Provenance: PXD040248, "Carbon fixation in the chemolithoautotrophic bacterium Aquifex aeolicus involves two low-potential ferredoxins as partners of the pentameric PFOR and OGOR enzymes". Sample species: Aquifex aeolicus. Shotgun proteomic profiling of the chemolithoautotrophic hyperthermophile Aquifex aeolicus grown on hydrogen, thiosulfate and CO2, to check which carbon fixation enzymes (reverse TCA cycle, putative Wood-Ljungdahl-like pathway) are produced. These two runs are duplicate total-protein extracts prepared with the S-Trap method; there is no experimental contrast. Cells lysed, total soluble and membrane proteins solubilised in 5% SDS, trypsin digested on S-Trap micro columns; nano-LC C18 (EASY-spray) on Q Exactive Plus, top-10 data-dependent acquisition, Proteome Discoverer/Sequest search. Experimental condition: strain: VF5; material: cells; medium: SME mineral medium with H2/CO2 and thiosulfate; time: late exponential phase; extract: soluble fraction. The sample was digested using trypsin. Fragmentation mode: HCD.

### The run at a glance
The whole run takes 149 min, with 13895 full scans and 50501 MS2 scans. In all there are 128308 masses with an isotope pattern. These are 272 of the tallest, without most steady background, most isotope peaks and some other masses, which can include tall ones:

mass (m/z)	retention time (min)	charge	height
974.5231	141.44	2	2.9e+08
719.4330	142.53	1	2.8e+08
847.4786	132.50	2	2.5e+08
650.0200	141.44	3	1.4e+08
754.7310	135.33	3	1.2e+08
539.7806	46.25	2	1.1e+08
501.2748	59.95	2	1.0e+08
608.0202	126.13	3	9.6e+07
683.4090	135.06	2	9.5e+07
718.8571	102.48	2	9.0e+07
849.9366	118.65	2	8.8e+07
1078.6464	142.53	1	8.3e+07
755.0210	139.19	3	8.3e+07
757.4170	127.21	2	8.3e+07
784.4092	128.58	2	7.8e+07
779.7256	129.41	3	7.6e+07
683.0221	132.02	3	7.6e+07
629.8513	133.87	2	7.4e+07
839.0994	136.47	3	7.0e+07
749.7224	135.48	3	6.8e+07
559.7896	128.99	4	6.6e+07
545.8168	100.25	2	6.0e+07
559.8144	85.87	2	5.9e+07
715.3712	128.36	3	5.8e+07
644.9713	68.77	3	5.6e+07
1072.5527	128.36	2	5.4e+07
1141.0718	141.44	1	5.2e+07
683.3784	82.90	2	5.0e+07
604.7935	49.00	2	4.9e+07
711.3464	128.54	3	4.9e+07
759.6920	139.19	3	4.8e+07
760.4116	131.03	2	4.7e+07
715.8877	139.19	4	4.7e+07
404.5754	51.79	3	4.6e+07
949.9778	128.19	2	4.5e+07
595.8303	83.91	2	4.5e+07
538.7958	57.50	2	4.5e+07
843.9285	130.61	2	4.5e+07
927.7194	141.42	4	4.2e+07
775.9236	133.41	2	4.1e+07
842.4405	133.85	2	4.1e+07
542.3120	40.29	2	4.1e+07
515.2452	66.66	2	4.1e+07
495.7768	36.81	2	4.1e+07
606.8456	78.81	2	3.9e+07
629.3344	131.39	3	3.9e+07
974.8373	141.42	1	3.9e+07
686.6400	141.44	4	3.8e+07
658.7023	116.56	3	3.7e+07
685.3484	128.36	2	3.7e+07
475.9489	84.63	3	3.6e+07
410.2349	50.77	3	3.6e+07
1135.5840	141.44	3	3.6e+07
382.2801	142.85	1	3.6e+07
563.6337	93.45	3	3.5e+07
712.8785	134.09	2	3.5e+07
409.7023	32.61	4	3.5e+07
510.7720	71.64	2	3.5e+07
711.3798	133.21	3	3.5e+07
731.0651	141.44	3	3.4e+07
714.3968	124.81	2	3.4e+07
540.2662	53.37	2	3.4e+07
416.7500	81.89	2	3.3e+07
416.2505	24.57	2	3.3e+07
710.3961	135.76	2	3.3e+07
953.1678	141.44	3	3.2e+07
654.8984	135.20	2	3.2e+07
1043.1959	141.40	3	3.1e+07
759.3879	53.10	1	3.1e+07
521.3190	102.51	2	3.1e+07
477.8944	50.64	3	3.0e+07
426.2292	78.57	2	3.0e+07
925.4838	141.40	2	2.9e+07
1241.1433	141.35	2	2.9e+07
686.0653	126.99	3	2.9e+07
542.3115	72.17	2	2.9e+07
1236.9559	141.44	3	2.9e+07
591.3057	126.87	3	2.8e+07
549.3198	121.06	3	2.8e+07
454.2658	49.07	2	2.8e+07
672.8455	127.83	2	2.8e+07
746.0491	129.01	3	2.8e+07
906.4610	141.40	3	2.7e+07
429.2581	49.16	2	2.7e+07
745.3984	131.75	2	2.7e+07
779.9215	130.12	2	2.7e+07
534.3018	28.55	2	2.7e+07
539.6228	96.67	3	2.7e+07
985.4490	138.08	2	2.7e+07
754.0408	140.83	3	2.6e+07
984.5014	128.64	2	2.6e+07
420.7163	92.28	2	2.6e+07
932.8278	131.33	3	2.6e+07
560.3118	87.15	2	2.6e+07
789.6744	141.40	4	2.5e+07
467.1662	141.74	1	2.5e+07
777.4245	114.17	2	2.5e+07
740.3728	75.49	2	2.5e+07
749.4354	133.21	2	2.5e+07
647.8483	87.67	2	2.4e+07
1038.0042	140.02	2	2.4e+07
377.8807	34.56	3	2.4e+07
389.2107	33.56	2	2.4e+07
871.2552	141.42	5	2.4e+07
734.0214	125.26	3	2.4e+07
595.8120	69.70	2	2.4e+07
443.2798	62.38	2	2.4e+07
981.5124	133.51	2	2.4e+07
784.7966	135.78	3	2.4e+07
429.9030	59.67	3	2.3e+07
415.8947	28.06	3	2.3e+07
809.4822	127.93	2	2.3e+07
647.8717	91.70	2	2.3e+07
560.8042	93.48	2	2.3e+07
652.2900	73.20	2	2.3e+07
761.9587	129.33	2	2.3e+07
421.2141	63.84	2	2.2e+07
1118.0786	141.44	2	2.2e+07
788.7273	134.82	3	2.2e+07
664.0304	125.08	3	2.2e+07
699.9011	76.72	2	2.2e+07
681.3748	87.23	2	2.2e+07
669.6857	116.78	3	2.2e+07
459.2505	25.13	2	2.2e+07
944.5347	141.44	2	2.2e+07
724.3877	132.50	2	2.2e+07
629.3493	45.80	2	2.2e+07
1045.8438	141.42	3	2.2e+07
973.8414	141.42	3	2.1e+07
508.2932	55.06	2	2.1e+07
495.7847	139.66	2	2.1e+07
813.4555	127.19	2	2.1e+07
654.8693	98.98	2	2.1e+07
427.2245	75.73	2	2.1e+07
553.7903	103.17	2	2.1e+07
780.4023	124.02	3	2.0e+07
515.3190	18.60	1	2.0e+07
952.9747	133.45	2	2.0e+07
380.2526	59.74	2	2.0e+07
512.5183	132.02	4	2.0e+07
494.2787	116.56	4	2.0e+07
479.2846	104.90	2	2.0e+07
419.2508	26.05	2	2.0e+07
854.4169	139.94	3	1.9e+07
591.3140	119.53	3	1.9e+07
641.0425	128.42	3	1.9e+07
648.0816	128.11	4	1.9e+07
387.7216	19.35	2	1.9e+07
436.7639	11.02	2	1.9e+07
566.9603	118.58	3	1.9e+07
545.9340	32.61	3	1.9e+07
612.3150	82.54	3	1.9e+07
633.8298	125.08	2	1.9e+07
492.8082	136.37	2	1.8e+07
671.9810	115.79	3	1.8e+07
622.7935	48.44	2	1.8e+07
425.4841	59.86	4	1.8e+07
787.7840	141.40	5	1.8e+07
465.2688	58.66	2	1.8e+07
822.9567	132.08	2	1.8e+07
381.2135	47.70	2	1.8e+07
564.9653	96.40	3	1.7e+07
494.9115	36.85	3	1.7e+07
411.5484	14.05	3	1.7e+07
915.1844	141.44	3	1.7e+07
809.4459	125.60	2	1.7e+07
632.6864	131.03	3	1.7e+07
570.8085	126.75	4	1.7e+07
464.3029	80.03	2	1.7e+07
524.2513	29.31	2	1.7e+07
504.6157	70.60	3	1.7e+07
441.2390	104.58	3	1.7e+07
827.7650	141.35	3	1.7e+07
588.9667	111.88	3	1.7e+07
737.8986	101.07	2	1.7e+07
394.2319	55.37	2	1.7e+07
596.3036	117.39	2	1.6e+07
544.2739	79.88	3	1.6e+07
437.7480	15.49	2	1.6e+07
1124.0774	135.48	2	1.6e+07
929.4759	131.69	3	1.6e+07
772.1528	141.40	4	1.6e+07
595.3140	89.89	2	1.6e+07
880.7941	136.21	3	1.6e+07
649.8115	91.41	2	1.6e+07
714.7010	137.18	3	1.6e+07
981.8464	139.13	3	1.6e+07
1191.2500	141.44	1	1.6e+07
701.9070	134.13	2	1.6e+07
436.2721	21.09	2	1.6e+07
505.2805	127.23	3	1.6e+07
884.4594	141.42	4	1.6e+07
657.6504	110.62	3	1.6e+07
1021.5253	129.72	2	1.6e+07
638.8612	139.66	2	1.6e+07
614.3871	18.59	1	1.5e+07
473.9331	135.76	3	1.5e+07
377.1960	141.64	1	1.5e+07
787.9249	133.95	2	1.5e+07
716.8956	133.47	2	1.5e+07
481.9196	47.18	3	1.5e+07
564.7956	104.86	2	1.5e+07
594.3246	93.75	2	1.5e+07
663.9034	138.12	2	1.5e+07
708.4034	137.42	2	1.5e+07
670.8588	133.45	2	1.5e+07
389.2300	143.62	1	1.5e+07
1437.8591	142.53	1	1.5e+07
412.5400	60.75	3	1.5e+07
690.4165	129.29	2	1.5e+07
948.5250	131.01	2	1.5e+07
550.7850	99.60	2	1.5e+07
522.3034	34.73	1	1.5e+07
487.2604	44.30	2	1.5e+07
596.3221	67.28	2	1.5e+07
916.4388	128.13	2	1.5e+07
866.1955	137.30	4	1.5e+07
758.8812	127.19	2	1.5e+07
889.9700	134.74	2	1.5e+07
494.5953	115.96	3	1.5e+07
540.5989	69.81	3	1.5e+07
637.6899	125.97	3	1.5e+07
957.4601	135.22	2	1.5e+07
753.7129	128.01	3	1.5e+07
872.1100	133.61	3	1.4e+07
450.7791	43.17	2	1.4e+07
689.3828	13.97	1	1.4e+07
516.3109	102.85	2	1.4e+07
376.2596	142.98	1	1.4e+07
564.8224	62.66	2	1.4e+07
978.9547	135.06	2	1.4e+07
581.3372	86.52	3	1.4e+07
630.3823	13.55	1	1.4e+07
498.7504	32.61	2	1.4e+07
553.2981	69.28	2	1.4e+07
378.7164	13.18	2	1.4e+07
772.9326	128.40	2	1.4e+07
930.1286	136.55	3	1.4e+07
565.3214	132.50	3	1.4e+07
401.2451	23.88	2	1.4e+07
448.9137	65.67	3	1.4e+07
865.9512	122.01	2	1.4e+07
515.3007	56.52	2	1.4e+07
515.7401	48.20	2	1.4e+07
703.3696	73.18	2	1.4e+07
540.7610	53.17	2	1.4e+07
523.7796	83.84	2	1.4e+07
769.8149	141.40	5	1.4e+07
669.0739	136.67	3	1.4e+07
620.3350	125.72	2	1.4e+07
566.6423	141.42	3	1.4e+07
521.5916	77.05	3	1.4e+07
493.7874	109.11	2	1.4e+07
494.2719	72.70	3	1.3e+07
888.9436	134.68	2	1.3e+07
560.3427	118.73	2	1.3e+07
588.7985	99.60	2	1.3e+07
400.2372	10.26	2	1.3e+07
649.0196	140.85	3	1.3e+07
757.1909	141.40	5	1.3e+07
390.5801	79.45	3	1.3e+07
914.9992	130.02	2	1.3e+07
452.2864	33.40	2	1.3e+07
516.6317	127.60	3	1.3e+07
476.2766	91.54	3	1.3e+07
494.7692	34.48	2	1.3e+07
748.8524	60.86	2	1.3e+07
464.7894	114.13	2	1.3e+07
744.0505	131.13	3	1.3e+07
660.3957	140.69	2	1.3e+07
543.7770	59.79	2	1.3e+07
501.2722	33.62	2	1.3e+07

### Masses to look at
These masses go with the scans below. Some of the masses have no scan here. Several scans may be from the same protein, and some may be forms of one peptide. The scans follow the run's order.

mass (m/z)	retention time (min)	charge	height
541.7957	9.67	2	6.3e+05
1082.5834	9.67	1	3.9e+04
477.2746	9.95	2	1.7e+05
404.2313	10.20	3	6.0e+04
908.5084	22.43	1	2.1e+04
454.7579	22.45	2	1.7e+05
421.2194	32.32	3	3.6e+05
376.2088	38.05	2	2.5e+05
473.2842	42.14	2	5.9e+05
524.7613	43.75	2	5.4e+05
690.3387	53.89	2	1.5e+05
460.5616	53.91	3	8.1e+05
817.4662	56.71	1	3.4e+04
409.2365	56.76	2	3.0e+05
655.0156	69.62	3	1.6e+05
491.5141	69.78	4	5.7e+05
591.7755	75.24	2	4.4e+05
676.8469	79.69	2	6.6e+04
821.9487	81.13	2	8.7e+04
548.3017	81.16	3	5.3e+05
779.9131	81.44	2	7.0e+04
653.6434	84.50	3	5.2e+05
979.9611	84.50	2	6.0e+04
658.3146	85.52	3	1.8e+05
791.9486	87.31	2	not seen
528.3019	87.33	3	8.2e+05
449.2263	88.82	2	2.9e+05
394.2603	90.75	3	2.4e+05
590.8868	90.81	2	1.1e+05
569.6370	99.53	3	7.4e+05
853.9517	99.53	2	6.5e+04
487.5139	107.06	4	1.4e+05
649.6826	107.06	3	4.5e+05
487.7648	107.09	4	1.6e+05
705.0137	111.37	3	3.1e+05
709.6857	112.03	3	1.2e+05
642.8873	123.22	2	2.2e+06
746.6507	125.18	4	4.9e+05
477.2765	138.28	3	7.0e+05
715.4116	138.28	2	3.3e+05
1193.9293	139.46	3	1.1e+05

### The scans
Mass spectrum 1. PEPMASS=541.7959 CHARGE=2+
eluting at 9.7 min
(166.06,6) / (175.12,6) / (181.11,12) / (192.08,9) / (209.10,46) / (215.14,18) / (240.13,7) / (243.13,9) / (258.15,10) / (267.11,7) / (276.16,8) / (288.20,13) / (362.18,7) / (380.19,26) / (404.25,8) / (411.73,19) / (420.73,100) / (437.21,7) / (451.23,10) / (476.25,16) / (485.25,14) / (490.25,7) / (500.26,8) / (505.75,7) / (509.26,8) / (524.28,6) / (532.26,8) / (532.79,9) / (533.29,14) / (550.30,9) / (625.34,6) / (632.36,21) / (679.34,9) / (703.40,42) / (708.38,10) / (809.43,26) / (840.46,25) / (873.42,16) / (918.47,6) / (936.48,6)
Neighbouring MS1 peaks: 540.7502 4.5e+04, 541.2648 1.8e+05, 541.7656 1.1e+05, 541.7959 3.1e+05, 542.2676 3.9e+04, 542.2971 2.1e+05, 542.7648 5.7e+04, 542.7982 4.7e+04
Leading candidate: LEHAVEKEK
ID confidence: 0.99
Protein: Translation initiation factor IF-2 (infB, O67825)
Fragment matches: 276.16 y2; 404.25 y3; 533.29 y4; 632.36 y5; 703.40 y6; 840.46 y7; 420.73 y7 2+; 485.25 y8 2+; 243.13 b2; 380.19 b3; 451.23 b4; 550.30 b5; 679.34 b6; 936.48 b8; 258.15 y2-H2O; 411.73 y7-H2O 2+; 476.25 y8-H2O 2+; 362.18 b3-H2O; 918.47 b8-H2O; 215.14 a2; 532.79 p-H2O 2+; 181.11 int HA-CO; 209.10 int HA; 267.11 int EH; 437.21 int EHAV

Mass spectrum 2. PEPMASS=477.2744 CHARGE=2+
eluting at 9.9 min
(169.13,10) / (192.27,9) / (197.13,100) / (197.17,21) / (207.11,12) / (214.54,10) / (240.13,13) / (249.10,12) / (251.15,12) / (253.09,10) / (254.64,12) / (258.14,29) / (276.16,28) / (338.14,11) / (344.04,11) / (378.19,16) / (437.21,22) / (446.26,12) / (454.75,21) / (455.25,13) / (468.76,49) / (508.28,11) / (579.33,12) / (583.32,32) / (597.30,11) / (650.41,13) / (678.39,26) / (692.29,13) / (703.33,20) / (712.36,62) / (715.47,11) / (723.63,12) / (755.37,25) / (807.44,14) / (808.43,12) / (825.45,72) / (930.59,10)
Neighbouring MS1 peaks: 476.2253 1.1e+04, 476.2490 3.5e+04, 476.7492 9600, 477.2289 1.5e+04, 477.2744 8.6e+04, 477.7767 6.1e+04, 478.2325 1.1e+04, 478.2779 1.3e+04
Leading candidate: KLEHAVEK
ID confidence: 0.99
Protein: Translation initiation factor IF-2 (infB, O67825)
Fragment matches: 276.16 y2; 446.26 y4; 583.32 y5; 712.36 y6; 825.45 y7; 508.28 b4; 254.64 b4 2+; 579.33 b5; 678.39 b6; 807.44 b7; 258.14 y2-H2O; 808.43 y7-NH3; 468.76 p-NH3 2+; 338.14 int EHA; 437.21 int EHAV

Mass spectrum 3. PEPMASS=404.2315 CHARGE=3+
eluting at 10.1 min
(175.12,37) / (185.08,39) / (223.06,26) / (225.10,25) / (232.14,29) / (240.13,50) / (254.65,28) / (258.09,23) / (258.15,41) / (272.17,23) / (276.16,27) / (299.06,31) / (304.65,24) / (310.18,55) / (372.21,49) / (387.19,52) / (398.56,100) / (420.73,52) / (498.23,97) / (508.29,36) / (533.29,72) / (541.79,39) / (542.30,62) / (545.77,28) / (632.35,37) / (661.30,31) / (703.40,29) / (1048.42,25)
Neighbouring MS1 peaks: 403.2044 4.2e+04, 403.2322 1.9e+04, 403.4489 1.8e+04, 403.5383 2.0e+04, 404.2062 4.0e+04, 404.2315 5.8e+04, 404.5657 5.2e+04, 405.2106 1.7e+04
Relative to scan 1, this peptide measures about 128.10 Da heavier. Shared peaks include that scan's y2, y4, y5, y6 and y7 2+. Shifted by that mass: that scan's b3 to 508.29 (b4 here).
Leading candidate: KLEHAVEKEK
ID confidence: 0.99
Protein: Translation initiation factor IF-2 (infB, O67825)
Fragment matches: 276.16 y2; 533.29 y4; 632.35 y5; 703.40 y6; 420.73 y7 2+; 541.79 y9 2+; 508.29 b4; 254.65 b4 2+; 258.15 y2-H2O; 398.56 p-NH3 3+

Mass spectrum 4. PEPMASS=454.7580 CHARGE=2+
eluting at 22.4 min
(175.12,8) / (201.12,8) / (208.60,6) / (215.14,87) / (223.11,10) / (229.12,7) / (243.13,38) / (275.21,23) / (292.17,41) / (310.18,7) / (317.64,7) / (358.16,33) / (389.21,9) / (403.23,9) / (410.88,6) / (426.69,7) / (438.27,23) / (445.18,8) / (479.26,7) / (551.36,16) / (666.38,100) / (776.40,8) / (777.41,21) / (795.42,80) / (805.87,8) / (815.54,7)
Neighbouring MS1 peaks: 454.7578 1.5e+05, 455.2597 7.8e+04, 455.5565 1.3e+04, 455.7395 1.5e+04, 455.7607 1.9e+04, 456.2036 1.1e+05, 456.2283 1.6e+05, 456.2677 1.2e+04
Leading candidate: LEDIYKK
ID confidence: 0.99
Protein: Translation initiation factor IF-2 (infB, O67825)
Fragment matches: 275.21 y2; 438.27 y3; 551.36 y4; 666.38 y5; 795.42 y6; 243.13 b2; 358.16 b3; 777.41 y6-H2O; 389.21 y6-H2O 2+; 215.14 a2; 201.12 int DI-CO; 229.12 int DI; 292.17 int YK

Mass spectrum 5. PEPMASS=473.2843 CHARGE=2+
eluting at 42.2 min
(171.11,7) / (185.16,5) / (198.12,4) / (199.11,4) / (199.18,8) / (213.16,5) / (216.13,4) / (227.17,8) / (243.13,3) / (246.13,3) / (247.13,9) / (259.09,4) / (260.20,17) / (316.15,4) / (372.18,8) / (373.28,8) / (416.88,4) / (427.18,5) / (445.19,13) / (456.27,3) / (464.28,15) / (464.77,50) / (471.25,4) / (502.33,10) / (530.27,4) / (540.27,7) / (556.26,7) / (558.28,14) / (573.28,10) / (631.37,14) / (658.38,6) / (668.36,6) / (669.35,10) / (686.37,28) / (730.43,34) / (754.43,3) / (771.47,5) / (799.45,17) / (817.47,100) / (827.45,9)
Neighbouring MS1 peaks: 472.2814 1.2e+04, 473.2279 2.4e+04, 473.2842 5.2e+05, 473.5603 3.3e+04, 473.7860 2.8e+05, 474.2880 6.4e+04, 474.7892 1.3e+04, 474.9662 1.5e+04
Leading candidate: KSVEELIK
ID confidence: 0.95
Protein: Translation initiation factor IF-2 (infB, O67825) (or a close relative)
Fragment matches: 260.20 y2; 373.28 y3; 502.33 y4; 631.37 y5; 730.43 y6; 817.47 y7; 216.13 b2; 573.28 b5; 686.37 b6; 799.45 b7; 198.12 b2-H2O; 199.11 b2-NH3; 556.26 b5-NH3; 668.36 b6-H2O; 669.35 b6-NH3; 658.38 a6; 464.28 p-H2O 2+; 464.77 p-NH3 2+; 199.18 int LI-CO; 227.17 int LI; 243.13 int EL; 259.09 int EE; 316.15 int SVE; 372.18 int EEL; 445.19 int SVEE; 471.25 int VEEL

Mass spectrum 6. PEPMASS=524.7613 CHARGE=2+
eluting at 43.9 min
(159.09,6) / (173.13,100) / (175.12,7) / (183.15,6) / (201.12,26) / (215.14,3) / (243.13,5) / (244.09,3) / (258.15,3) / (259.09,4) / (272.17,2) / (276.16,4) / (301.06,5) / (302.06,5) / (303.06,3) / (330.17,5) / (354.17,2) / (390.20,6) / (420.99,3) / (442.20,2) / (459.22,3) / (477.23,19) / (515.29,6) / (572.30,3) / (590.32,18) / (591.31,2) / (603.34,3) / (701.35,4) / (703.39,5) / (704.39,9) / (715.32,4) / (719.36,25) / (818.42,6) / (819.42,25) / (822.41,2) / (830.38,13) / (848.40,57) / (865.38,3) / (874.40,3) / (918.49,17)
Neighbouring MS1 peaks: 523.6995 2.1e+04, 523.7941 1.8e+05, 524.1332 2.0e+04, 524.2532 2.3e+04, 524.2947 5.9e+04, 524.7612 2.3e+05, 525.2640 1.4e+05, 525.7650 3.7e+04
Leading candidate: SLEELSNEK
ID confidence: 0.99
Protein: Translation initiation factor IF-2 (infB, O67825)
Fragment matches: 276.16 y2; 390.20 y3; 477.23 y4; 590.32 y5; 719.36 y6; 848.40 y7; 201.12 b2; 330.17 b3; 258.15 y2-H2O; 701.35 y6-H2O; 830.38 y7-H2O; 173.13 a2; 215.14 int LE-CO; 243.13 int LE; 244.09 int NE; 259.09 int EE

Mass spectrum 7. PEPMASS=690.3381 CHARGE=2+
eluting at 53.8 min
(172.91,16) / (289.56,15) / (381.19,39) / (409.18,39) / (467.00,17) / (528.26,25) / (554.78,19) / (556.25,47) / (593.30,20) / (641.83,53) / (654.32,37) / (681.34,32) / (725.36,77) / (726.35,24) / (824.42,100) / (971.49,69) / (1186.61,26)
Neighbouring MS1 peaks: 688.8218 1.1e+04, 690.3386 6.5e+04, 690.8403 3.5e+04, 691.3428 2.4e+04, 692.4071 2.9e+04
Leading candidate: VGDHFVAGTTYGR
ID confidence: 0.90
Protein: Translation initiation factor IF-2 (infB, O67825)
Fragment matches: 654.32 y6; 725.36 y7; 824.42 y8; 971.49 y9; 554.78 y10 2+; 409.18 b4; 556.25 b5; 726.35 b7; 528.26 a5; 681.34 p-H2O 2+

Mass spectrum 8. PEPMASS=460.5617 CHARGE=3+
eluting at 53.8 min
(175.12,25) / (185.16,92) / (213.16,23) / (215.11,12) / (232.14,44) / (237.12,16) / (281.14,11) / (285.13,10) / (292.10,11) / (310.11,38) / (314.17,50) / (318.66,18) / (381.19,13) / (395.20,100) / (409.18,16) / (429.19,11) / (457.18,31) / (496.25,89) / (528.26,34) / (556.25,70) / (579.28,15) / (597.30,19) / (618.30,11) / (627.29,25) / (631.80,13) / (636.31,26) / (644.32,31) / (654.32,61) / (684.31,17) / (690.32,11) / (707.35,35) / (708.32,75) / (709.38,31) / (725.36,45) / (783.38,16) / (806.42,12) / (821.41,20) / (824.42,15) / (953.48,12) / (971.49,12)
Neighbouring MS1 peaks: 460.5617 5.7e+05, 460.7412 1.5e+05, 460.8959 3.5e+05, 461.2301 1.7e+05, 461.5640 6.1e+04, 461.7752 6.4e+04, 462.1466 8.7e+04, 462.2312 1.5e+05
The same neutral mass as scan 7, at another charge and at about the same time. Recurring here: that scan's b4, b5, y6, y7, y8 and y9.
Leading candidate: VGDHFVAGTTYGR
ID confidence: 0.99
Protein: Translation initiation factor IF-2 (infB, O67825)
Fragment matches: 175.12 y1; 232.14 y2; 395.20 y3; 496.25 y4; 597.30 y5; 654.32 y6; 725.36 y7; 824.42 y8; 971.49 y9; 409.18 b4; 556.25 b5; 783.38 b8; 215.11 y2-NH3; 579.28 y5-H2O; 636.31 y6-H2O; 318.66 y6-H2O 2+; 707.35 y7-H2O; 708.32 y7-NH3; 806.42 y8-H2O; 953.48 y9-H2O; 631.80 y12-H2O 2+; 381.19 a4; 528.26 a5; 285.13 int HF; 310.11 int GDH; 457.18 int GDHF

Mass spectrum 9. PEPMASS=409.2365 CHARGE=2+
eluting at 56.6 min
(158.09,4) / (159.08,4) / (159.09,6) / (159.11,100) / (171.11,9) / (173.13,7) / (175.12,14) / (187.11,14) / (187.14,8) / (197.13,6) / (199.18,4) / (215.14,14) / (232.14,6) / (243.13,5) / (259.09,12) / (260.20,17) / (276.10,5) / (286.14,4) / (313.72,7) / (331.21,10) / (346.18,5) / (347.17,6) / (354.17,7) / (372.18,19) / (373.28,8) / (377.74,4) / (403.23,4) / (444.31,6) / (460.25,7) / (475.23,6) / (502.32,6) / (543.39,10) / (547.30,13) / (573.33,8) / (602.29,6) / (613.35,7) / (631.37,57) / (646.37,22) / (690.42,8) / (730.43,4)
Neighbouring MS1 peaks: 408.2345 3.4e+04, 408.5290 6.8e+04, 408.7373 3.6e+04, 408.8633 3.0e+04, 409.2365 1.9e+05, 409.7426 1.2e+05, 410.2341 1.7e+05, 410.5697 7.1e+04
Against scan 5, the neutral mass is about 128.10 Da lighter. Shared peaks include that scan's y2, y3, y4, y5 and y6.
Leading candidate: SVEELIK
ID confidence: 0.95
Protein: Translation initiation factor IF-2 (infB, O67825) (or a close relative)
Fragment matches: 260.20 y2; 373.28 y3; 502.32 y4; 631.37 y5; 730.43 y6; 187.11 b2; 613.35 y5-H2O; 159.11 a2; 215.14 int EL-CO; 243.13 int EL; 259.09 int EE; 354.17 int EEL-H2O; 372.18 int EEL

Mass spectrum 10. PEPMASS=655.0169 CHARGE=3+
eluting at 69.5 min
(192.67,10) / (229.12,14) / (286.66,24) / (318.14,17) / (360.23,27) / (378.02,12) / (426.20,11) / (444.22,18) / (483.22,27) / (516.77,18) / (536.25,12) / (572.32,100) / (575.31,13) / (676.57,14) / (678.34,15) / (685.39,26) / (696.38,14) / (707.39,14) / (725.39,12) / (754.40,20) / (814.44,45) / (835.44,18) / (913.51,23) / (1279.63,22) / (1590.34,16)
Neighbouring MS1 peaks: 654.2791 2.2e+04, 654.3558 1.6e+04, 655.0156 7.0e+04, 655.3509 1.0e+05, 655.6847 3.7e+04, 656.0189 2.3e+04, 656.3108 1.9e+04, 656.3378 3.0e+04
Leading candidate: GGITQHIGASQVELPDGRK
ID confidence: 0.90
Protein: Translation initiation factor IF-2 (infB, O67825)
Fragment matches: 360.23 y3; 572.32 y5; 286.66 y5 2+; 814.44 y7; 913.51 y8; 707.39 b7; 835.44 b9; 575.31 b12 2+; 696.38 b14 2+; 516.77 b11-H2O 2+; 229.12 int VE

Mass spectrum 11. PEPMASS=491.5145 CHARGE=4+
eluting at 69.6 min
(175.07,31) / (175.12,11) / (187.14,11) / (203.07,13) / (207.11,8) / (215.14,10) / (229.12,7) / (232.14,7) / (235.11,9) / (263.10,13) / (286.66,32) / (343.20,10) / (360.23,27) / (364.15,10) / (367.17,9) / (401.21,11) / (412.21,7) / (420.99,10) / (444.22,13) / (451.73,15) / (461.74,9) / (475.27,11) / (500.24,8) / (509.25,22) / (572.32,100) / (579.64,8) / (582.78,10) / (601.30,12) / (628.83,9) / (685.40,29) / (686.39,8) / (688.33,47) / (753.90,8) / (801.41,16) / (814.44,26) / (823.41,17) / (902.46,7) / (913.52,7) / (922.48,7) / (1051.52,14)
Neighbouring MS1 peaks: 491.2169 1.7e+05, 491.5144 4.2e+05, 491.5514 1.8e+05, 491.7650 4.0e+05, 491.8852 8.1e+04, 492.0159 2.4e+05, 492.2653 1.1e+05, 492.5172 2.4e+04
Same neutral mass as scan 10, at another charge and at about the same time. Recurring here: scan 10's y3, y5, y5 2+, y7 and y8.
Leading candidate: GGITQHIGASQVELPDGRK
ID confidence: 0.99
Protein: Translation initiation factor IF-2 (infB, O67825)
Fragment matches: 360.23 y3; 475.27 y4; 572.32 y5; 286.66 y5 2+; 685.40 y6; 343.20 y6 2+; 814.44 y7; 913.52 y8; 628.83 y12 2+; 753.90 y14 2+; 922.48 b10; 461.74 b10 2+; 187.14 int IT-CO; 215.14 int IT; 229.12 int VE; 367.17 int TQH

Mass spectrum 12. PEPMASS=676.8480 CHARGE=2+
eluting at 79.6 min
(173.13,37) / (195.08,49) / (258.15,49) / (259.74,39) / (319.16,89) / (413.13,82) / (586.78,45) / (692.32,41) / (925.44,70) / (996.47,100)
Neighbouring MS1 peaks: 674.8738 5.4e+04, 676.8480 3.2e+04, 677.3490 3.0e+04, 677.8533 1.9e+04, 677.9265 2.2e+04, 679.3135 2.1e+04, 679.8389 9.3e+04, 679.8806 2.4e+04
Leading candidate: VGTVAGC[+57.0215]YVLEGK
ID confidence: 0.90
Protein: a variant or close relative of Translation initiation factor IF-2 (infB, O67825)
Fragment matches: 925.44 y8; 996.47 y9; 258.15 b3

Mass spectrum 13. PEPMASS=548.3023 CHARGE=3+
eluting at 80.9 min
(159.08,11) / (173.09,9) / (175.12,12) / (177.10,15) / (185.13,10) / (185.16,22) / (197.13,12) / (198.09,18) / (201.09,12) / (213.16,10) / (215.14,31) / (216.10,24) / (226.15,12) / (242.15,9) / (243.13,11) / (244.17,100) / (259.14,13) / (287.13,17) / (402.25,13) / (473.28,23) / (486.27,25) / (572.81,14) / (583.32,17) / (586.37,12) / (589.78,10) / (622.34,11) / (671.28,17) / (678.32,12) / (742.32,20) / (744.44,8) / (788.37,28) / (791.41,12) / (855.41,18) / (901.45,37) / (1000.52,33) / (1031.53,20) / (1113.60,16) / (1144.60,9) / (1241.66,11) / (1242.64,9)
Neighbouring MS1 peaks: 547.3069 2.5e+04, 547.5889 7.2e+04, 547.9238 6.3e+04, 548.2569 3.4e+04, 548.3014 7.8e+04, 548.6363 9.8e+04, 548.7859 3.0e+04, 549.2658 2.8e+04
Leading candidate: ASGAIVIGFNTRPDPK
ID confidence: 0.90
Protein: Translation initiation factor IF-2 (infB, O67825)
Fragment matches: 244.17 y2; 1031.53 y9; 1144.60 y10; 572.81 y10 2+; 622.34 y11 2+; 159.08 b2; 216.10 b3; 287.13 b4; 226.15 y2-H2O; 198.09 b3-H2O; 259.14 a4; 242.15 int GAI

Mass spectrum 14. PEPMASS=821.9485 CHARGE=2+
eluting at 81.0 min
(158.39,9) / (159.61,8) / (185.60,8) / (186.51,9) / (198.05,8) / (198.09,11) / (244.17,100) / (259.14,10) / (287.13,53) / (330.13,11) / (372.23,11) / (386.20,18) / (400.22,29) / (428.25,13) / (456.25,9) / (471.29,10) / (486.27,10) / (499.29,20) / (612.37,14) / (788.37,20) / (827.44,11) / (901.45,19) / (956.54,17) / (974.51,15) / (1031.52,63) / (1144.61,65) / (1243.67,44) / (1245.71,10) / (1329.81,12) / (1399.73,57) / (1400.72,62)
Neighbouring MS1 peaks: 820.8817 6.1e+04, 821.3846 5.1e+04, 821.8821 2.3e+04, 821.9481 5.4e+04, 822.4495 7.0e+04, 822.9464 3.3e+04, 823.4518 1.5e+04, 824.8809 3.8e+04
Same neutral mass as scan 13, in a different charge state and at about the same time. Shared peaks include scan 13's b4, y2, y9 and y10.
Leading candidate: ASGAIVIGFNTRPDPK
ID confidence: 0.99
Protein: Translation initiation factor IF-2 (infB, O67825)
Fragment matches: 244.17 y2; 456.25 y4; 827.44 y7; 974.51 y8; 1031.52 y9; 1144.61 y10; 1243.67 y11; 287.13 b4; 400.22 b5; 499.29 b6; 612.37 b7; 1399.73 b14; 198.09 b3-H2O; 259.14 a4; 372.23 a5; 471.29 a6

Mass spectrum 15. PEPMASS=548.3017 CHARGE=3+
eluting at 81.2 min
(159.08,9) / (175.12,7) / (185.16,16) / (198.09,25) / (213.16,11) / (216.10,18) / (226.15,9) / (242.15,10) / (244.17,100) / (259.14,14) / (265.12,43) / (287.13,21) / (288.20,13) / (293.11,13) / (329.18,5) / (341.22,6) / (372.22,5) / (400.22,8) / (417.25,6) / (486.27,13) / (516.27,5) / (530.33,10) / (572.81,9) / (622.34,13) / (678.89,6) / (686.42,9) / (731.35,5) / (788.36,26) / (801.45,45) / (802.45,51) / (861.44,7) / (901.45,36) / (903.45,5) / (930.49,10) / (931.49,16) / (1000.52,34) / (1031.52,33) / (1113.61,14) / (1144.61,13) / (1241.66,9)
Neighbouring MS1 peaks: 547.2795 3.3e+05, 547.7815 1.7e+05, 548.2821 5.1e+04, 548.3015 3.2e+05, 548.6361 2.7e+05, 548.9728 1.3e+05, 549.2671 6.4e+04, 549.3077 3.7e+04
Same neutral mass as scan 14, at another charge and at about the same time. Shared peaks include that scan's b4, b5, y2, y9 and y10.
Leading candidate: ASGAIVIGFNTRPDPK
ID confidence: 0.99
Protein: Translation initiation factor IF-2 (infB, O67825)
Fragment matches: 244.17 y2; 1031.52 y9; 516.27 y9 2+; 1144.61 y10; 572.81 y10 2+; 622.34 y11 2+; 678.89 y12 2+; 159.08 b2; 216.10 b3; 287.13 b4; 400.22 b5; 226.15 y2-H2O; 198.09 b3-H2O; 259.14 a4; 372.22 a5; 242.15 int GAI; 329.18 int SGAI; 341.22 int GAIV; 417.25 int VIGF

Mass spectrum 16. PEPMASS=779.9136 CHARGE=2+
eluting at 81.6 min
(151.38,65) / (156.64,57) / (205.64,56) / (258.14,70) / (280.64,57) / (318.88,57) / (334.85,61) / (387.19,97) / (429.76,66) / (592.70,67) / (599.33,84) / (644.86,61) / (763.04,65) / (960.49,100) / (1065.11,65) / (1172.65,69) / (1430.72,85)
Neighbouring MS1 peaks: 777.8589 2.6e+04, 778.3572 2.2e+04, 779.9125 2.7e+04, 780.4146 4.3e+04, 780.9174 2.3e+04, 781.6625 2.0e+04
Leading candidate: KEEVIVEEVVEEK
ID confidence: 0.90
Protein: Translation initiation factor IF-2 (infB, O67825)
Fragment matches: 960.49 y8; 1172.65 y10; 1430.72 y12; 258.14 b2; 387.19 b3; 599.33 b5

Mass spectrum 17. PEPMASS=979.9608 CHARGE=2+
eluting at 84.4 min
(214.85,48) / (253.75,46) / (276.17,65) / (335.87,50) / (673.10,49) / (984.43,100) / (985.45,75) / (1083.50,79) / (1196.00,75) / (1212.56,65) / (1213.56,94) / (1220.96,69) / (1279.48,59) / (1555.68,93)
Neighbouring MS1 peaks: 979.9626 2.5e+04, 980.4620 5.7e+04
Leading candidate: FKEDVQEVTAGYEC[+57.0215]GVK
ID confidence: 0.90
Protein: Translation initiation factor IF-2 (infB, O67825)
Fragment matches: 984.43 y9; 1083.50 y10; 1212.56 y11; 276.17 b2; 1213.56 y11 isotope

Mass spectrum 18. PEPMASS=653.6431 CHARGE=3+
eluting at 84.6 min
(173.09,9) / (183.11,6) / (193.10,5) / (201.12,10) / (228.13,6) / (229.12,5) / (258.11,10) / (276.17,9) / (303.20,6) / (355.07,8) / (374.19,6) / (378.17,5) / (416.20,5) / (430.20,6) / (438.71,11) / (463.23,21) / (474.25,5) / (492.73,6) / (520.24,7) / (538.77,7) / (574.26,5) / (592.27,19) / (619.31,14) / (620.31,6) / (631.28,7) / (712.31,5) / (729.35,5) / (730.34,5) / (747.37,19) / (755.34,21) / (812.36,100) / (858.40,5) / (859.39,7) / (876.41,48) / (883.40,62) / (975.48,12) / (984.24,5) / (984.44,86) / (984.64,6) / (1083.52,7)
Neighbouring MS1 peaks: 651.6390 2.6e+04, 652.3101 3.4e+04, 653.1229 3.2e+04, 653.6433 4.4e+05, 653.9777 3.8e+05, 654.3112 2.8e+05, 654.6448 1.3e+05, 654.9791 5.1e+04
Same neutral mass as scan 17, at another charge and at about the same time. Shared peaks include scan 17's b2, y9 and y10.
Leading candidate: FKEDVQEVTAGYEC[+57.0215]GVK
ID confidence: 0.99
Protein: Translation initiation factor IF-2 (infB, O67825)
Fragment matches: 303.20 y3; 463.23 y4; 592.27 y5; 755.34 y6; 378.17 y6 2+; 812.36 y7; 883.40 y8; 984.44 y9; 492.73 y9 2+; 1083.52 y10; 276.17 b2; 520.24 b4; 619.31 b5; 747.37 b6; 374.19 b6 2+; 876.41 b7; 438.71 b7 2+; 975.48 b8; 538.77 b9 2+; 574.26 y5-H2O; 729.35 b6-H2O; 730.34 b6-NH3; 858.40 b7-H2O; 859.39 b7-NH3; 430.20 b7-NH3 2+; 173.09 int TA; 183.11 int VT-H2O; 201.12 int VT; 228.13 int VQ; 229.12 int EV; 258.11 int QE

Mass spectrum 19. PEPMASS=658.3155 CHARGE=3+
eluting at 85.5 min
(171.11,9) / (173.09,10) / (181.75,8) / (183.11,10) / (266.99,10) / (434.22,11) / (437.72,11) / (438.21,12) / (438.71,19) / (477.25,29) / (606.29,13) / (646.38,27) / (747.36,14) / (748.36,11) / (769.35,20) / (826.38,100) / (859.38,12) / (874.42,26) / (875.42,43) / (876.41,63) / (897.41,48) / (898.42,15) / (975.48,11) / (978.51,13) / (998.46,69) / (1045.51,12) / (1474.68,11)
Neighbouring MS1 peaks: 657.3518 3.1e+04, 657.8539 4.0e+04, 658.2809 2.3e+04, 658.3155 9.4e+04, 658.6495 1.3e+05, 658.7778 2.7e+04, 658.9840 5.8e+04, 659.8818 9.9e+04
Against scan 18, the neutral mass is about 14.02 Da heavier. The peaks in common include that scan's b6, b7, b7 2+ and b8. Shifted by that mass: that scan's y4 to 477.25, y5 to 606.29, y6 to 769.35, y7 to 826.38, y8 to 897.41.
Leading candidate: FKEDVQEVTAGYEC[+71.0371]GVK
ID confidence: 0.70
Protein: Translation initiation factor IF-2 (infB, O67825), if the peptide is right
Fragment matches: 477.25 y4; 606.29 y5; 769.35 y6; 826.38 y7; 897.41 y8; 998.46 y9; 747.36 b6; 876.41 b7; 438.71 b7 2+; 975.48 b8; 859.38 b7-NH3; 173.09 int TA

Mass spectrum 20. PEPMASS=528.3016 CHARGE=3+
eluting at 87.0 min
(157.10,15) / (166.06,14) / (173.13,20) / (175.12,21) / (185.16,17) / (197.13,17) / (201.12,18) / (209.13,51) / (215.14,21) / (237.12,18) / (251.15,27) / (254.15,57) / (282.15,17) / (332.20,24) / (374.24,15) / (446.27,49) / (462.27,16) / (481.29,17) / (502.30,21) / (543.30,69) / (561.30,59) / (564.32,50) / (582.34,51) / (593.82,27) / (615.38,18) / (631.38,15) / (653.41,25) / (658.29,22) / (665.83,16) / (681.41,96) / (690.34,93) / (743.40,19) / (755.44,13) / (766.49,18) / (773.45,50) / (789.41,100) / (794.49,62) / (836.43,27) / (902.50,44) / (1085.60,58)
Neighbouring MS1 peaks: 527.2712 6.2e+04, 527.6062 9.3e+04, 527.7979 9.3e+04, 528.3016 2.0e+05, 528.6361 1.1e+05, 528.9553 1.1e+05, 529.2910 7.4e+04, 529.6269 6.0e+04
Leading candidate: RGPVATVIVEDGTLR
ID confidence: 0.99
Protein: Translation initiation factor IF-2 (infB, O67825)
Fragment matches: 175.12 y1; 446.27 y4; 561.30 y5; 690.34 y6; 789.41 y7; 902.50 y8; 481.29 b5; 582.34 b6; 681.41 b7; 794.49 b8; 564.32 b6-H2O; 332.20 b7-H2O 2+; 653.41 a7; 766.49 a8; 173.13 int TV-CO; 197.13 int PV; 201.12 int TV; 215.14 int TL; 254.15 int GPV

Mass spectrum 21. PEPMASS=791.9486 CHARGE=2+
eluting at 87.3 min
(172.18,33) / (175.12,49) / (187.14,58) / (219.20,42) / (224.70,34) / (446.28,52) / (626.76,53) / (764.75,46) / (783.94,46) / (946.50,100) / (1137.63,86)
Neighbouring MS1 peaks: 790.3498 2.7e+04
Leading candidate: RGPVATVIVEDGTLR
ID confidence: 0.60
Protein: Translation initiation factor IF-2 (infB, O67825), if the peptide is right
Fragment matches: 175.12 y1; 446.28 y4; 1137.63 b11

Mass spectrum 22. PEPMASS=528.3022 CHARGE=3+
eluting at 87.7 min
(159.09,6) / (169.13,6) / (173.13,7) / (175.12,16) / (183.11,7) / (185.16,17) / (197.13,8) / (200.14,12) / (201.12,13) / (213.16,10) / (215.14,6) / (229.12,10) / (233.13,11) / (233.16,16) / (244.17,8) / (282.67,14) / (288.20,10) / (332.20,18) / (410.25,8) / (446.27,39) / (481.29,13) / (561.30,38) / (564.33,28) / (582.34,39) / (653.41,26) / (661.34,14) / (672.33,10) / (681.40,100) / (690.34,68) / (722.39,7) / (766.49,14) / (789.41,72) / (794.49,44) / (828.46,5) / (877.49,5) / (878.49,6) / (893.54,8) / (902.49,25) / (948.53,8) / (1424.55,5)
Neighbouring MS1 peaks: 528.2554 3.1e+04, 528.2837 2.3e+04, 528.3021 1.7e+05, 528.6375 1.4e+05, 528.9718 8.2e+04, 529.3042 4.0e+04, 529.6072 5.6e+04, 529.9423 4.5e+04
The same precursor as scan 20. Shared peaks include scan 20's b7, b8, y1, y4, y5, y6, y7 and y8.
Leading candidate: RGPVATVIVEDGTLR
ID confidence: 0.99
Protein: Translation initiation factor IF-2 (infB, O67825)
Fragment matches: 175.12 y1; 288.20 y2; 446.27 y4; 561.30 y5; 690.34 y6; 789.41 y7; 902.49 y8; 410.25 b4; 481.29 b5; 582.34 b6; 681.40 b7; 794.49 b8; 672.33 y6-H2O; 564.33 b6-H2O; 282.67 b6-H2O 2+; 332.20 b7-H2O 2+; 653.41 a7; 766.49 a8; 169.13 int PV-CO; 173.13 int TV-CO; 183.11 int TV-H2O; 185.16 int VI-CO; 197.13 int PV; 201.12 int TV; 213.16 int VI; 215.14 int TL; 229.12 int VE

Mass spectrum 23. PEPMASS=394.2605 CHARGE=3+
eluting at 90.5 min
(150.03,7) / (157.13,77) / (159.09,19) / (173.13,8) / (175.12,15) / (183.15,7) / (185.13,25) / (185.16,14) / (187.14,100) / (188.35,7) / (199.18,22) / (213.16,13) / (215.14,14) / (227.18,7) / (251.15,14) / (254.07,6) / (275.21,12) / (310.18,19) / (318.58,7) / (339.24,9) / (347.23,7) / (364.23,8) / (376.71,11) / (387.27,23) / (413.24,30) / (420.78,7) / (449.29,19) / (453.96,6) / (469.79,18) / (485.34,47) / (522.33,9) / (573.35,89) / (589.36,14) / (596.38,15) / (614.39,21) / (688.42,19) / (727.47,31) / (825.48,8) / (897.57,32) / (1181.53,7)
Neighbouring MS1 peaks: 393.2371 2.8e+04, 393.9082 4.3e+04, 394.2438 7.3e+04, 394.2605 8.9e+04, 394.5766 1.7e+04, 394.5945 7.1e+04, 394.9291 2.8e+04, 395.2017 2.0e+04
Leading candidate: ALVGLLEPIKK
ID confidence: 0.99
Protein: Translation initiation factor IF-2 (infB, O67825)
Fragment matches: 275.21 y2; 485.34 y4; 614.39 y5; 727.47 y6; 364.23 y6 2+; 420.78 y7 2+; 897.57 y8; 449.29 y8 2+; 185.13 b2; 596.38 y5-H2O; 157.13 a2; 339.24 int PIK

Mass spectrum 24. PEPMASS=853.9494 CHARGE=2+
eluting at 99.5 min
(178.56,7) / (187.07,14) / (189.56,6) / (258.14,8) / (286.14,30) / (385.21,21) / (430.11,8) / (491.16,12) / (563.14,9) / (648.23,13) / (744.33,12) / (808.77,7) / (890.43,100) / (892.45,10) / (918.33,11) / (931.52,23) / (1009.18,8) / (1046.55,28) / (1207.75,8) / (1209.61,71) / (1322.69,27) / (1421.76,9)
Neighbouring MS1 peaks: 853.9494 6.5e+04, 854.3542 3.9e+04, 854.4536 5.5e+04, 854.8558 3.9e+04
Leading candidate: EGVVIYDGEIESLKR
ID confidence: 0.90
Protein: Translation initiation factor IF-2 (infB, O67825)
Fragment matches: 931.52 y8; 1046.55 y9; 1209.61 y10; 1322.69 y11; 1421.76 y12; 187.07 b2; 286.14 b3; 385.21 b4; 258.14 a3

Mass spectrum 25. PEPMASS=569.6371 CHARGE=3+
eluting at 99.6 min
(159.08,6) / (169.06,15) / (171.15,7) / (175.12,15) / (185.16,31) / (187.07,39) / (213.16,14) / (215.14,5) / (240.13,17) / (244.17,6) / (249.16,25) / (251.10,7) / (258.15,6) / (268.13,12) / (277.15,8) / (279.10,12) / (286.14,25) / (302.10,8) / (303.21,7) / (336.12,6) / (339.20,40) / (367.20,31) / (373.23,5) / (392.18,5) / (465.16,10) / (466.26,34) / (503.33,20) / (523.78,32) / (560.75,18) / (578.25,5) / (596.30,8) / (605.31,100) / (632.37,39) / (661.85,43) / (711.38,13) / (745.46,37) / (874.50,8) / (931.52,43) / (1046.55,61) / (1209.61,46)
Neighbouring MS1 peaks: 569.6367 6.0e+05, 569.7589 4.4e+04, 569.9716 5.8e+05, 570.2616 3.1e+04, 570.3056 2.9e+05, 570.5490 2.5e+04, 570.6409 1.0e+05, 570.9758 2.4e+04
The same neutral mass as scan 24, in a different charge state and at about the same time. The peaks in common include scan 24's b2, b3, y8, y9 and y10.
Leading candidate: EGVVIYDGEIESLKR
ID confidence: 0.99
Protein: Translation initiation factor IF-2 (infB, O67825)
Fragment matches: 175.12 y1; 303.21 y2; 503.33 y4; 632.37 y5; 745.46 y6; 373.23 y6 2+; 874.50 y7; 931.52 y8; 466.26 y8 2+; 1046.55 y9; 523.78 y9 2+; 1209.61 y10; 605.31 y10 2+; 661.85 y11 2+; 711.38 y12 2+; 187.07 b2; 286.14 b3; 596.30 y10-H2O 2+; 169.06 b2-H2O; 268.13 b3-H2O; 367.20 b4-H2O; 159.08 a2; 258.15 a3; 185.16 int VI-CO; 213.16 int VI; 249.16 int IY-CO; 251.10 int YD-CO; 277.15 int IY; 279.10 int YD; 302.10 int DGE; 336.12 int YDG; 392.18 int IYD; 465.16 int YDGE

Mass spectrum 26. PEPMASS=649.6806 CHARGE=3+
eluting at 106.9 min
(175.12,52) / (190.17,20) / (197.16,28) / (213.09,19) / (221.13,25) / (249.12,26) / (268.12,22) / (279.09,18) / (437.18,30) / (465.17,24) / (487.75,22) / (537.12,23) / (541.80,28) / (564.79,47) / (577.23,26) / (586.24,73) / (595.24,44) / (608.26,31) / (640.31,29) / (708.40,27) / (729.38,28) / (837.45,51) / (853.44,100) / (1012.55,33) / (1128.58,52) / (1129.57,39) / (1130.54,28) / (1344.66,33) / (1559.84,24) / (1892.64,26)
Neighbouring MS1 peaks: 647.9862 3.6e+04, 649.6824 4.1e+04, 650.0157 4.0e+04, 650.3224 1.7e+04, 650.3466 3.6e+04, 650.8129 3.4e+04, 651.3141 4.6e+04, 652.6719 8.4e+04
Leading candidate: KITFLDTPGHEAFTTLR
ID confidence: 0.99
Protein: Translation initiation factor IF-2 (infB, O67825)
Fragment matches: 175.12 y1; 708.40 y6; 837.45 y7; 487.75 y8 2+; 1128.58 y10; 564.79 y10 2+; 1344.66 y12; 853.44 y15 2+; 729.38 b13 2+; 221.13 int TF-CO; 249.12 int TF

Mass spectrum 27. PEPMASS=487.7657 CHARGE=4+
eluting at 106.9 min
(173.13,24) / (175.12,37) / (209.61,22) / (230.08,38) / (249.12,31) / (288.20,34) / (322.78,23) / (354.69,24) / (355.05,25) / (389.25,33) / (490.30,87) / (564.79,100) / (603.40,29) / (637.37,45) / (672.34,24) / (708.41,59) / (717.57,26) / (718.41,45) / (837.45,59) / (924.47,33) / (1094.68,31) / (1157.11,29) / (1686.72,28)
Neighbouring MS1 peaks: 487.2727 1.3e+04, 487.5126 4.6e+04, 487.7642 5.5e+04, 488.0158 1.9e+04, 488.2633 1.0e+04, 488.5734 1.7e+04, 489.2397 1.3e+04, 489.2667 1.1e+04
Leading candidate: KITFLDTPGHEAFTTLR picked at isotope +1
ID confidence: 0.99
Protein: Translation initiation factor IF-2 (infB, O67825)
Fragment matches: 175.12 y1; 288.20 y2; 389.25 y3; 637.37 y5; 708.41 y6; 837.45 y7; 564.79 y10 2+; 490.30 b4; 718.41 b6; 249.12 int TF

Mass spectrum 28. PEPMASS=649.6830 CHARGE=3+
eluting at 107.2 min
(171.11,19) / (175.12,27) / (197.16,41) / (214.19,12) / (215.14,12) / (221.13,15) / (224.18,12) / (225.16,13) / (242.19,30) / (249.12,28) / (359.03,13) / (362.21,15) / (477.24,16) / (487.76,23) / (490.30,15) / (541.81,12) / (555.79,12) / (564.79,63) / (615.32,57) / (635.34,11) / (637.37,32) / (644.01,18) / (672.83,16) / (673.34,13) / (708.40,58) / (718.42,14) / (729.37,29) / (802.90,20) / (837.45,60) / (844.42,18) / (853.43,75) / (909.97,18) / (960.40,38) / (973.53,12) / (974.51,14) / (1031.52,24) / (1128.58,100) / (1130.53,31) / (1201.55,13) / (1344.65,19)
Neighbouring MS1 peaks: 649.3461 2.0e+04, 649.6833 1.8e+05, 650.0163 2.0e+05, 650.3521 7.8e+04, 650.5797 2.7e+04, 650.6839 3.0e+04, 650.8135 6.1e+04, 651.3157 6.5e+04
The same precursor as scan 26 and at about the same time. Shared peaks include scan 26's y1, y6, y7, y8 2+, y10, y10 2+, y12 and y15 2+.
Leading candidate: KITFLDTPGHEAFTTLR
ID confidence: 0.99
Protein: Translation initiation factor IF-2 (infB, O67825)
Fragment matches: 175.12 y1; 637.37 y5; 708.40 y6; 837.45 y7; 974.51 y8; 487.76 y8 2+; 1031.52 y9; 1128.58 y10; 564.79 y10 2+; 615.32 y11 2+; 1344.65 y12; 672.83 y12 2+; 802.90 y14 2+; 853.43 y15 2+; 909.97 y16 2+; 242.19 b2; 490.30 b4; 718.42 b6; 973.53 b9; 555.79 b10 2+; 729.37 b13 2+; 844.42 y15-H2O 2+; 224.18 b2-H2O; 225.16 b2-NH3; 214.19 a2; 644.01 p-NH3 3+; 215.14 int IT; 221.13 int TF-CO; 249.12 int TF; 362.21 int ITF; 477.24 int TFLD

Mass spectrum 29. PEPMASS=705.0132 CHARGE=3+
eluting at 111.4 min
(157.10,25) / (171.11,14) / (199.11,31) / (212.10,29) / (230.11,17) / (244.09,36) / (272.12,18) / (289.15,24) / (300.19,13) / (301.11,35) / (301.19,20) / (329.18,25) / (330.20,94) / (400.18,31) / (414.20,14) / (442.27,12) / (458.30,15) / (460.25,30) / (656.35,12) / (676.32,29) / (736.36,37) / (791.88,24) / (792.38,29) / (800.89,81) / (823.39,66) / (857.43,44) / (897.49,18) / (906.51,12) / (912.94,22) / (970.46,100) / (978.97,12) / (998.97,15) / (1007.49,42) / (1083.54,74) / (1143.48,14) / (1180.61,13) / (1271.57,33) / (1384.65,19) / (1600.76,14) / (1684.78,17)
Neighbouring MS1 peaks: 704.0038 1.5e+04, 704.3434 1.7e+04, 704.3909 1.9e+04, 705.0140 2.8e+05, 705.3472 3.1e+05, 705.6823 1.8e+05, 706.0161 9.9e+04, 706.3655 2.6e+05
Leading candidate: VGDQIEC[+57.0215]YEIRYEKPTL
ID confidence: 0.99
Protein: Translation initiation factor IF-2 (infB, O67825)
Fragment matches: 330.20 y3; 458.30 y4; 906.51 y7; 656.35 y10 2+; 736.36 y11 2+; 1600.76 y12; 800.89 y12 2+; 857.43 y13 2+; 978.97 y15 2+; 1007.49 y16 2+; 157.10 b2; 272.12 b3; 400.18 b4; 791.88 y12-H2O 2+; 792.38 y12-NH3 2+; 912.94 y14-NH3 2+; 970.46 y15-NH3 2+; 998.97 y16-NH3 2+; 171.11 int PT-CO; 199.11 int PT; 244.09 int DQ; 301.11 int GDQ; 414.20 int GDQI

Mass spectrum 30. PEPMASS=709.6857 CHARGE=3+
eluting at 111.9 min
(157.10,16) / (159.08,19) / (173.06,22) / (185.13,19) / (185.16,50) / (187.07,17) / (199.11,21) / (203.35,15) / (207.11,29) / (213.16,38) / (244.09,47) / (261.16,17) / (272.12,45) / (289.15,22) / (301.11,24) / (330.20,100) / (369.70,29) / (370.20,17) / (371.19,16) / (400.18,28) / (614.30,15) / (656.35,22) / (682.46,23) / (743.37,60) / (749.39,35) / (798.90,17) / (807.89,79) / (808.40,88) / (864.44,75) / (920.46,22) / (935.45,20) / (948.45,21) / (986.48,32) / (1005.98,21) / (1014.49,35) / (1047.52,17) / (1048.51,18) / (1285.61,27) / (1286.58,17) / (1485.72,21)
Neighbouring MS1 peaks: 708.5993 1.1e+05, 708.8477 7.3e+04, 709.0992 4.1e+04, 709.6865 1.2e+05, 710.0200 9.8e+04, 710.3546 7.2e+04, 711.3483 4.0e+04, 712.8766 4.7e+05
Against scan 29, the neutral mass is about 14.02 Da heavier. Recurring here: that scan's b2, b3, b4, y3 and y10 2+. Moved by the same mass, divided by the ion's charge: that scan's y11 2+ to 743.37, y12 2+ to 807.89, y13 2+ to 864.44, y16 2+ to 1014.49.
Leading candidate: VGDQIEC[+71.0371]YEIRYEKPTL
ID confidence: 0.90
Protein: Translation initiation factor IF-2 (infB, O67825)
Fragment matches: 330.20 y3; 656.35 y10 2+; 1485.72 y11; 743.37 y11 2+; 807.89 y12 2+; 864.44 y13 2+; 1014.49 y16 2+; 157.10 b2; 272.12 b3; 400.18 b4; 798.90 y12-H2O 2+; 1005.98 y16-NH3 2+; 173.06 int GD; 199.11 int PT; 244.09 int DQ; 301.11 int GDQ; 371.19 int QIE; 808.40 y12 2+ isotope

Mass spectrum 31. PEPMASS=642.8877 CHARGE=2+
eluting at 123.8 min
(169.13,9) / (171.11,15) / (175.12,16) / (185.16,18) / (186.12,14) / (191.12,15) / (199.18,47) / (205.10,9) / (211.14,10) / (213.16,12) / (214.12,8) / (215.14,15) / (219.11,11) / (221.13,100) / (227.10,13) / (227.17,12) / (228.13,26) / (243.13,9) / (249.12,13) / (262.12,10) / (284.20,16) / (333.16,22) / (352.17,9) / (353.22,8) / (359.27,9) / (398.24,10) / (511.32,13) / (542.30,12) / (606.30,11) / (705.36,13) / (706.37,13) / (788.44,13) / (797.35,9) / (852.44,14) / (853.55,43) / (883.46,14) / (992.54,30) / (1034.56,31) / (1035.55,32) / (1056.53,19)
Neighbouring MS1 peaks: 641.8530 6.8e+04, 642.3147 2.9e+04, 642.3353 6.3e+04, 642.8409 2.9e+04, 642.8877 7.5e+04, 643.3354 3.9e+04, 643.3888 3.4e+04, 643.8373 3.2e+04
Leading candidate: AFNVPIIVAVNK
ID confidence: 0.90
Protein: Translation initiation factor IF-2 (infB, O67825)
Fragment matches: 853.55 y8; 219.11 b2; 333.16 b3; 191.12 a2

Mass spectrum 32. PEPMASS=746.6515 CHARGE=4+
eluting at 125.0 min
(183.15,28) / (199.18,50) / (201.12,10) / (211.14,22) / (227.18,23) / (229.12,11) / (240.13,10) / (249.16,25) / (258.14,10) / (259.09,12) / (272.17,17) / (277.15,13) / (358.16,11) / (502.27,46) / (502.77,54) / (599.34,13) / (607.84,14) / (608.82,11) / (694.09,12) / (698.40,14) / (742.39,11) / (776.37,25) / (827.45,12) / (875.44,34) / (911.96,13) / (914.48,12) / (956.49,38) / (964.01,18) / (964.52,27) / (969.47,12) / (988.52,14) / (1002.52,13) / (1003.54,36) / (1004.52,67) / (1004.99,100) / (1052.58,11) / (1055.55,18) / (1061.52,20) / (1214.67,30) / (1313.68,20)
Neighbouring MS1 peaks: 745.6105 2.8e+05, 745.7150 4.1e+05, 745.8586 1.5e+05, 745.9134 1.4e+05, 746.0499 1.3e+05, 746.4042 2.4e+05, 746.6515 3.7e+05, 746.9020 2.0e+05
Leading candidate: KEEVIVEEVVEEKKPEVIVEEIEEK picked at isotope +2
ID confidence: 0.99
Protein: Translation initiation factor IF-2 (infB, O67825)
Fragment matches: 776.37 y6; 875.44 y7; 988.52 y8; 608.82 y10 2+; 1313.68 y11; 914.48 y15 2+; 964.01 y16 2+; 258.14 b2; 599.34 b5; 698.40 b6; 827.45 b7; 956.49 b8; 1055.55 b9; 240.13 b2-H2O; 358.16 int EEV; 964.52 y16 2+ isotope

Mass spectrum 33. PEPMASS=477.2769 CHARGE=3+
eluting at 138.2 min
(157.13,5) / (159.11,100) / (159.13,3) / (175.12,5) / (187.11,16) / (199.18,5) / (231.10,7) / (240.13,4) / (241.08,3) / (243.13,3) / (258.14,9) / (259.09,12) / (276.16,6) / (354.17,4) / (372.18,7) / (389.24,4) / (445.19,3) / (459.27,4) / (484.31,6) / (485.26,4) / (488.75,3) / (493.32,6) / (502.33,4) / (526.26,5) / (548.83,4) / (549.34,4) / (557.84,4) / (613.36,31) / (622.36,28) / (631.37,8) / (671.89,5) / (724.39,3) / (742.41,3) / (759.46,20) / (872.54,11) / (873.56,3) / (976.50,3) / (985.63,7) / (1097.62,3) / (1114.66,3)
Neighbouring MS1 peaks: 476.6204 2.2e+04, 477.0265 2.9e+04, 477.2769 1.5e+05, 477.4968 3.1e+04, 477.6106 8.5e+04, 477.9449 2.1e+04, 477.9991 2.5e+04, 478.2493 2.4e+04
Against scan 9, the neutral mass is about 612.35 Da heavier. The peaks in common include that scan's b2. Moved by the same mass: scan 9's y2 to 872.54 (y7 here), y3 to 985.63 (y8 here), y4 to 1114.66 (y9 here).
Leading candidate: SVEELIKEILEK
ID confidence: 0.99
Protein: Translation initiation factor IF-2 (infB, O67825)
Fragment matches: 276.16 y2; 389.24 y3; 502.33 y4; 631.37 y5; 759.46 y6; 872.54 y7; 985.63 y8; 493.32 y8 2+; 1114.66 y9; 557.84 y9 2+; 622.36 y10 2+; 671.89 y11 2+; 187.11 b2; 445.19 b4; 258.14 y2-H2O; 484.31 y4-H2O; 613.36 y5-H2O; 548.83 y9-H2O 2+; 549.34 y9-NH3 2+; 159.11 a2; 231.10 int EE-CO; 241.08 int EE-H2O; 243.13 int EL; 259.09 int EE; 354.17 int EEL-H2O; 372.18 int EEL; 485.26 int EELI

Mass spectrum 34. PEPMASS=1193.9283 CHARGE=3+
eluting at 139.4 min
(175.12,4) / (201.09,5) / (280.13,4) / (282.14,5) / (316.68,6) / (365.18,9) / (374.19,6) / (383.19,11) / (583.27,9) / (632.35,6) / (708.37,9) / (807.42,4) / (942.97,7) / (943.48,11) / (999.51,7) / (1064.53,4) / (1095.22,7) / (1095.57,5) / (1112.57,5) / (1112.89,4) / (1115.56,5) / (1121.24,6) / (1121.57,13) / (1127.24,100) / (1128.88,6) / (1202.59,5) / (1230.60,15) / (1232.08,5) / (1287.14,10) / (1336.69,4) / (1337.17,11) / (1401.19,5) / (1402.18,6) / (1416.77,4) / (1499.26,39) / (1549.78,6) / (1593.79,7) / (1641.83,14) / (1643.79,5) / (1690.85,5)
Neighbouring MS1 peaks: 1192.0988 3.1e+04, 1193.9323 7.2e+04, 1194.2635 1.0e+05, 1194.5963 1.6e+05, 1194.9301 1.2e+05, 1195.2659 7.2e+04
Leading candidate: EAPPSTPVEVLGFEELPEAGDELIVVDDERTAR
ID confidence: 0.90
Protein: Translation initiation factor IF-2 (infB, O67825)
Fragment matches: 175.12 y1; 632.35 y5; 316.68 y5 2+; 374.19 y6 2+; 708.37 y12 2+; 942.97 y17 2+; 999.51 y18 2+; 1230.60 y22 2+; 1287.14 y23 2+; 1336.69 y24 2+; 1401.19 y25 2+; 1499.26 y27 2+; 1549.78 y28 2+; 1641.83 y30 2+; 1127.24 y31 3+; 201.09 b2; 583.27 b6; 365.18 y6-H2O 2+; 280.13 b3-H2O; 282.14 int PPS; 383.19 int PPST; 943.48 y17 2+ isotope

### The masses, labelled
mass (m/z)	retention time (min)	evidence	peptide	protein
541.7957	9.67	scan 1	LEHAVEKEK	infB
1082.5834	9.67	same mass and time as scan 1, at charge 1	LEHAVEKEK	infB
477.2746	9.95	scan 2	KLEHAVEK	infB
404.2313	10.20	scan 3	KLEHAVEKEK	infB
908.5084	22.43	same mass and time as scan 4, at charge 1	LEDIYKK	infB
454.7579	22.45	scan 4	LEDIYKK	infB
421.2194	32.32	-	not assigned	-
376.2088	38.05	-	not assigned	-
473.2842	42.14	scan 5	KSVEELIK	infB (or a close relative)
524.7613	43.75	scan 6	SLEELSNEK	infB
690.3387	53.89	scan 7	VGDHFVAGTTYGR	infB
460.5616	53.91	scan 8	VGDHFVAGTTYGR	infB
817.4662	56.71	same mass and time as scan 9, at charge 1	SVEELIK	infB (or a close relative)
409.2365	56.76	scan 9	SVEELIK	infB (or a close relative)
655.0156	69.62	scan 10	GGITQHIGASQVELPDGRK	infB
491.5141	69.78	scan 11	GGITQHIGASQVELPDGRK	infB
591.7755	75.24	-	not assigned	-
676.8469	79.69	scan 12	VGTVAGC[+57.0215]YVLEGK	a variant or close relative of infB
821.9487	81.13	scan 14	ASGAIVIGFNTRPDPK	infB
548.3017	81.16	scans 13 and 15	ASGAIVIGFNTRPDPK	infB
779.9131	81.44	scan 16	KEEVIVEEVVEEK	infB
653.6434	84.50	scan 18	FKEDVQEVTAGYEC[+57.0215]GVK	infB
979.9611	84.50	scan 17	FKEDVQEVTAGYEC[+57.0215]GVK	infB
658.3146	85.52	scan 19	FKEDVQEVTAGYEC[+71.0371]GVK (uncertain)	infB, if the peptide is right
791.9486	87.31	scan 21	RGPVATVIVEDGTLR (uncertain)	infB, if the peptide is right
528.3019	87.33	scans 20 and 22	RGPVATVIVEDGTLR	infB
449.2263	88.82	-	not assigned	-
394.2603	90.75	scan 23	ALVGLLEPIKK	infB
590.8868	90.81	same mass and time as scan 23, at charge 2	ALVGLLEPIKK	infB
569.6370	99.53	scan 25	EGVVIYDGEIESLKR	infB
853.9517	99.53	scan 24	EGVVIYDGEIESLKR	infB
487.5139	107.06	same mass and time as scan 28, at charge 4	KITFLDTPGHEAFTTLR	infB
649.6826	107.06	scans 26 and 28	KITFLDTPGHEAFTTLR	infB
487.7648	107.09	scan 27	KITFLDTPGHEAFTTLR picked at isotope +1	infB
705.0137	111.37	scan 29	VGDQIEC[+57.0215]YEIRYEKPTL	infB
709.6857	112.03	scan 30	VGDQIEC[+71.0371]YEIRYEKPTL	infB
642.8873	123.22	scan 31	AFNVPIIVAVNK	infB
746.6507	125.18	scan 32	KEEVIVEEVVEEKKPEVIVEEIEEK picked at isotope +2	infB
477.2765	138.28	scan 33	SVEELIKEILEK	infB
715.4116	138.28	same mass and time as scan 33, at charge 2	SVEELIKEILEK	infB
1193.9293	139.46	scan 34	EAPPSTPVEVLGFEELPEAGDELIVVDDERTAR	infB

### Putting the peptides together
- Scans 1, 2, 3, 4, 5, 6, 7, 8, 9, 10, 11, 12, 13, 14, 15, 16, 17, 18, 20, 22, 23, 24, 25, 26, 27, 28, 29, 30, 31, 32, 33 and 34: 22 peptides of Translation initiation factor IF-2 (infB, O67825) or of its close relatives. Scans 19 and 21 may belong here too.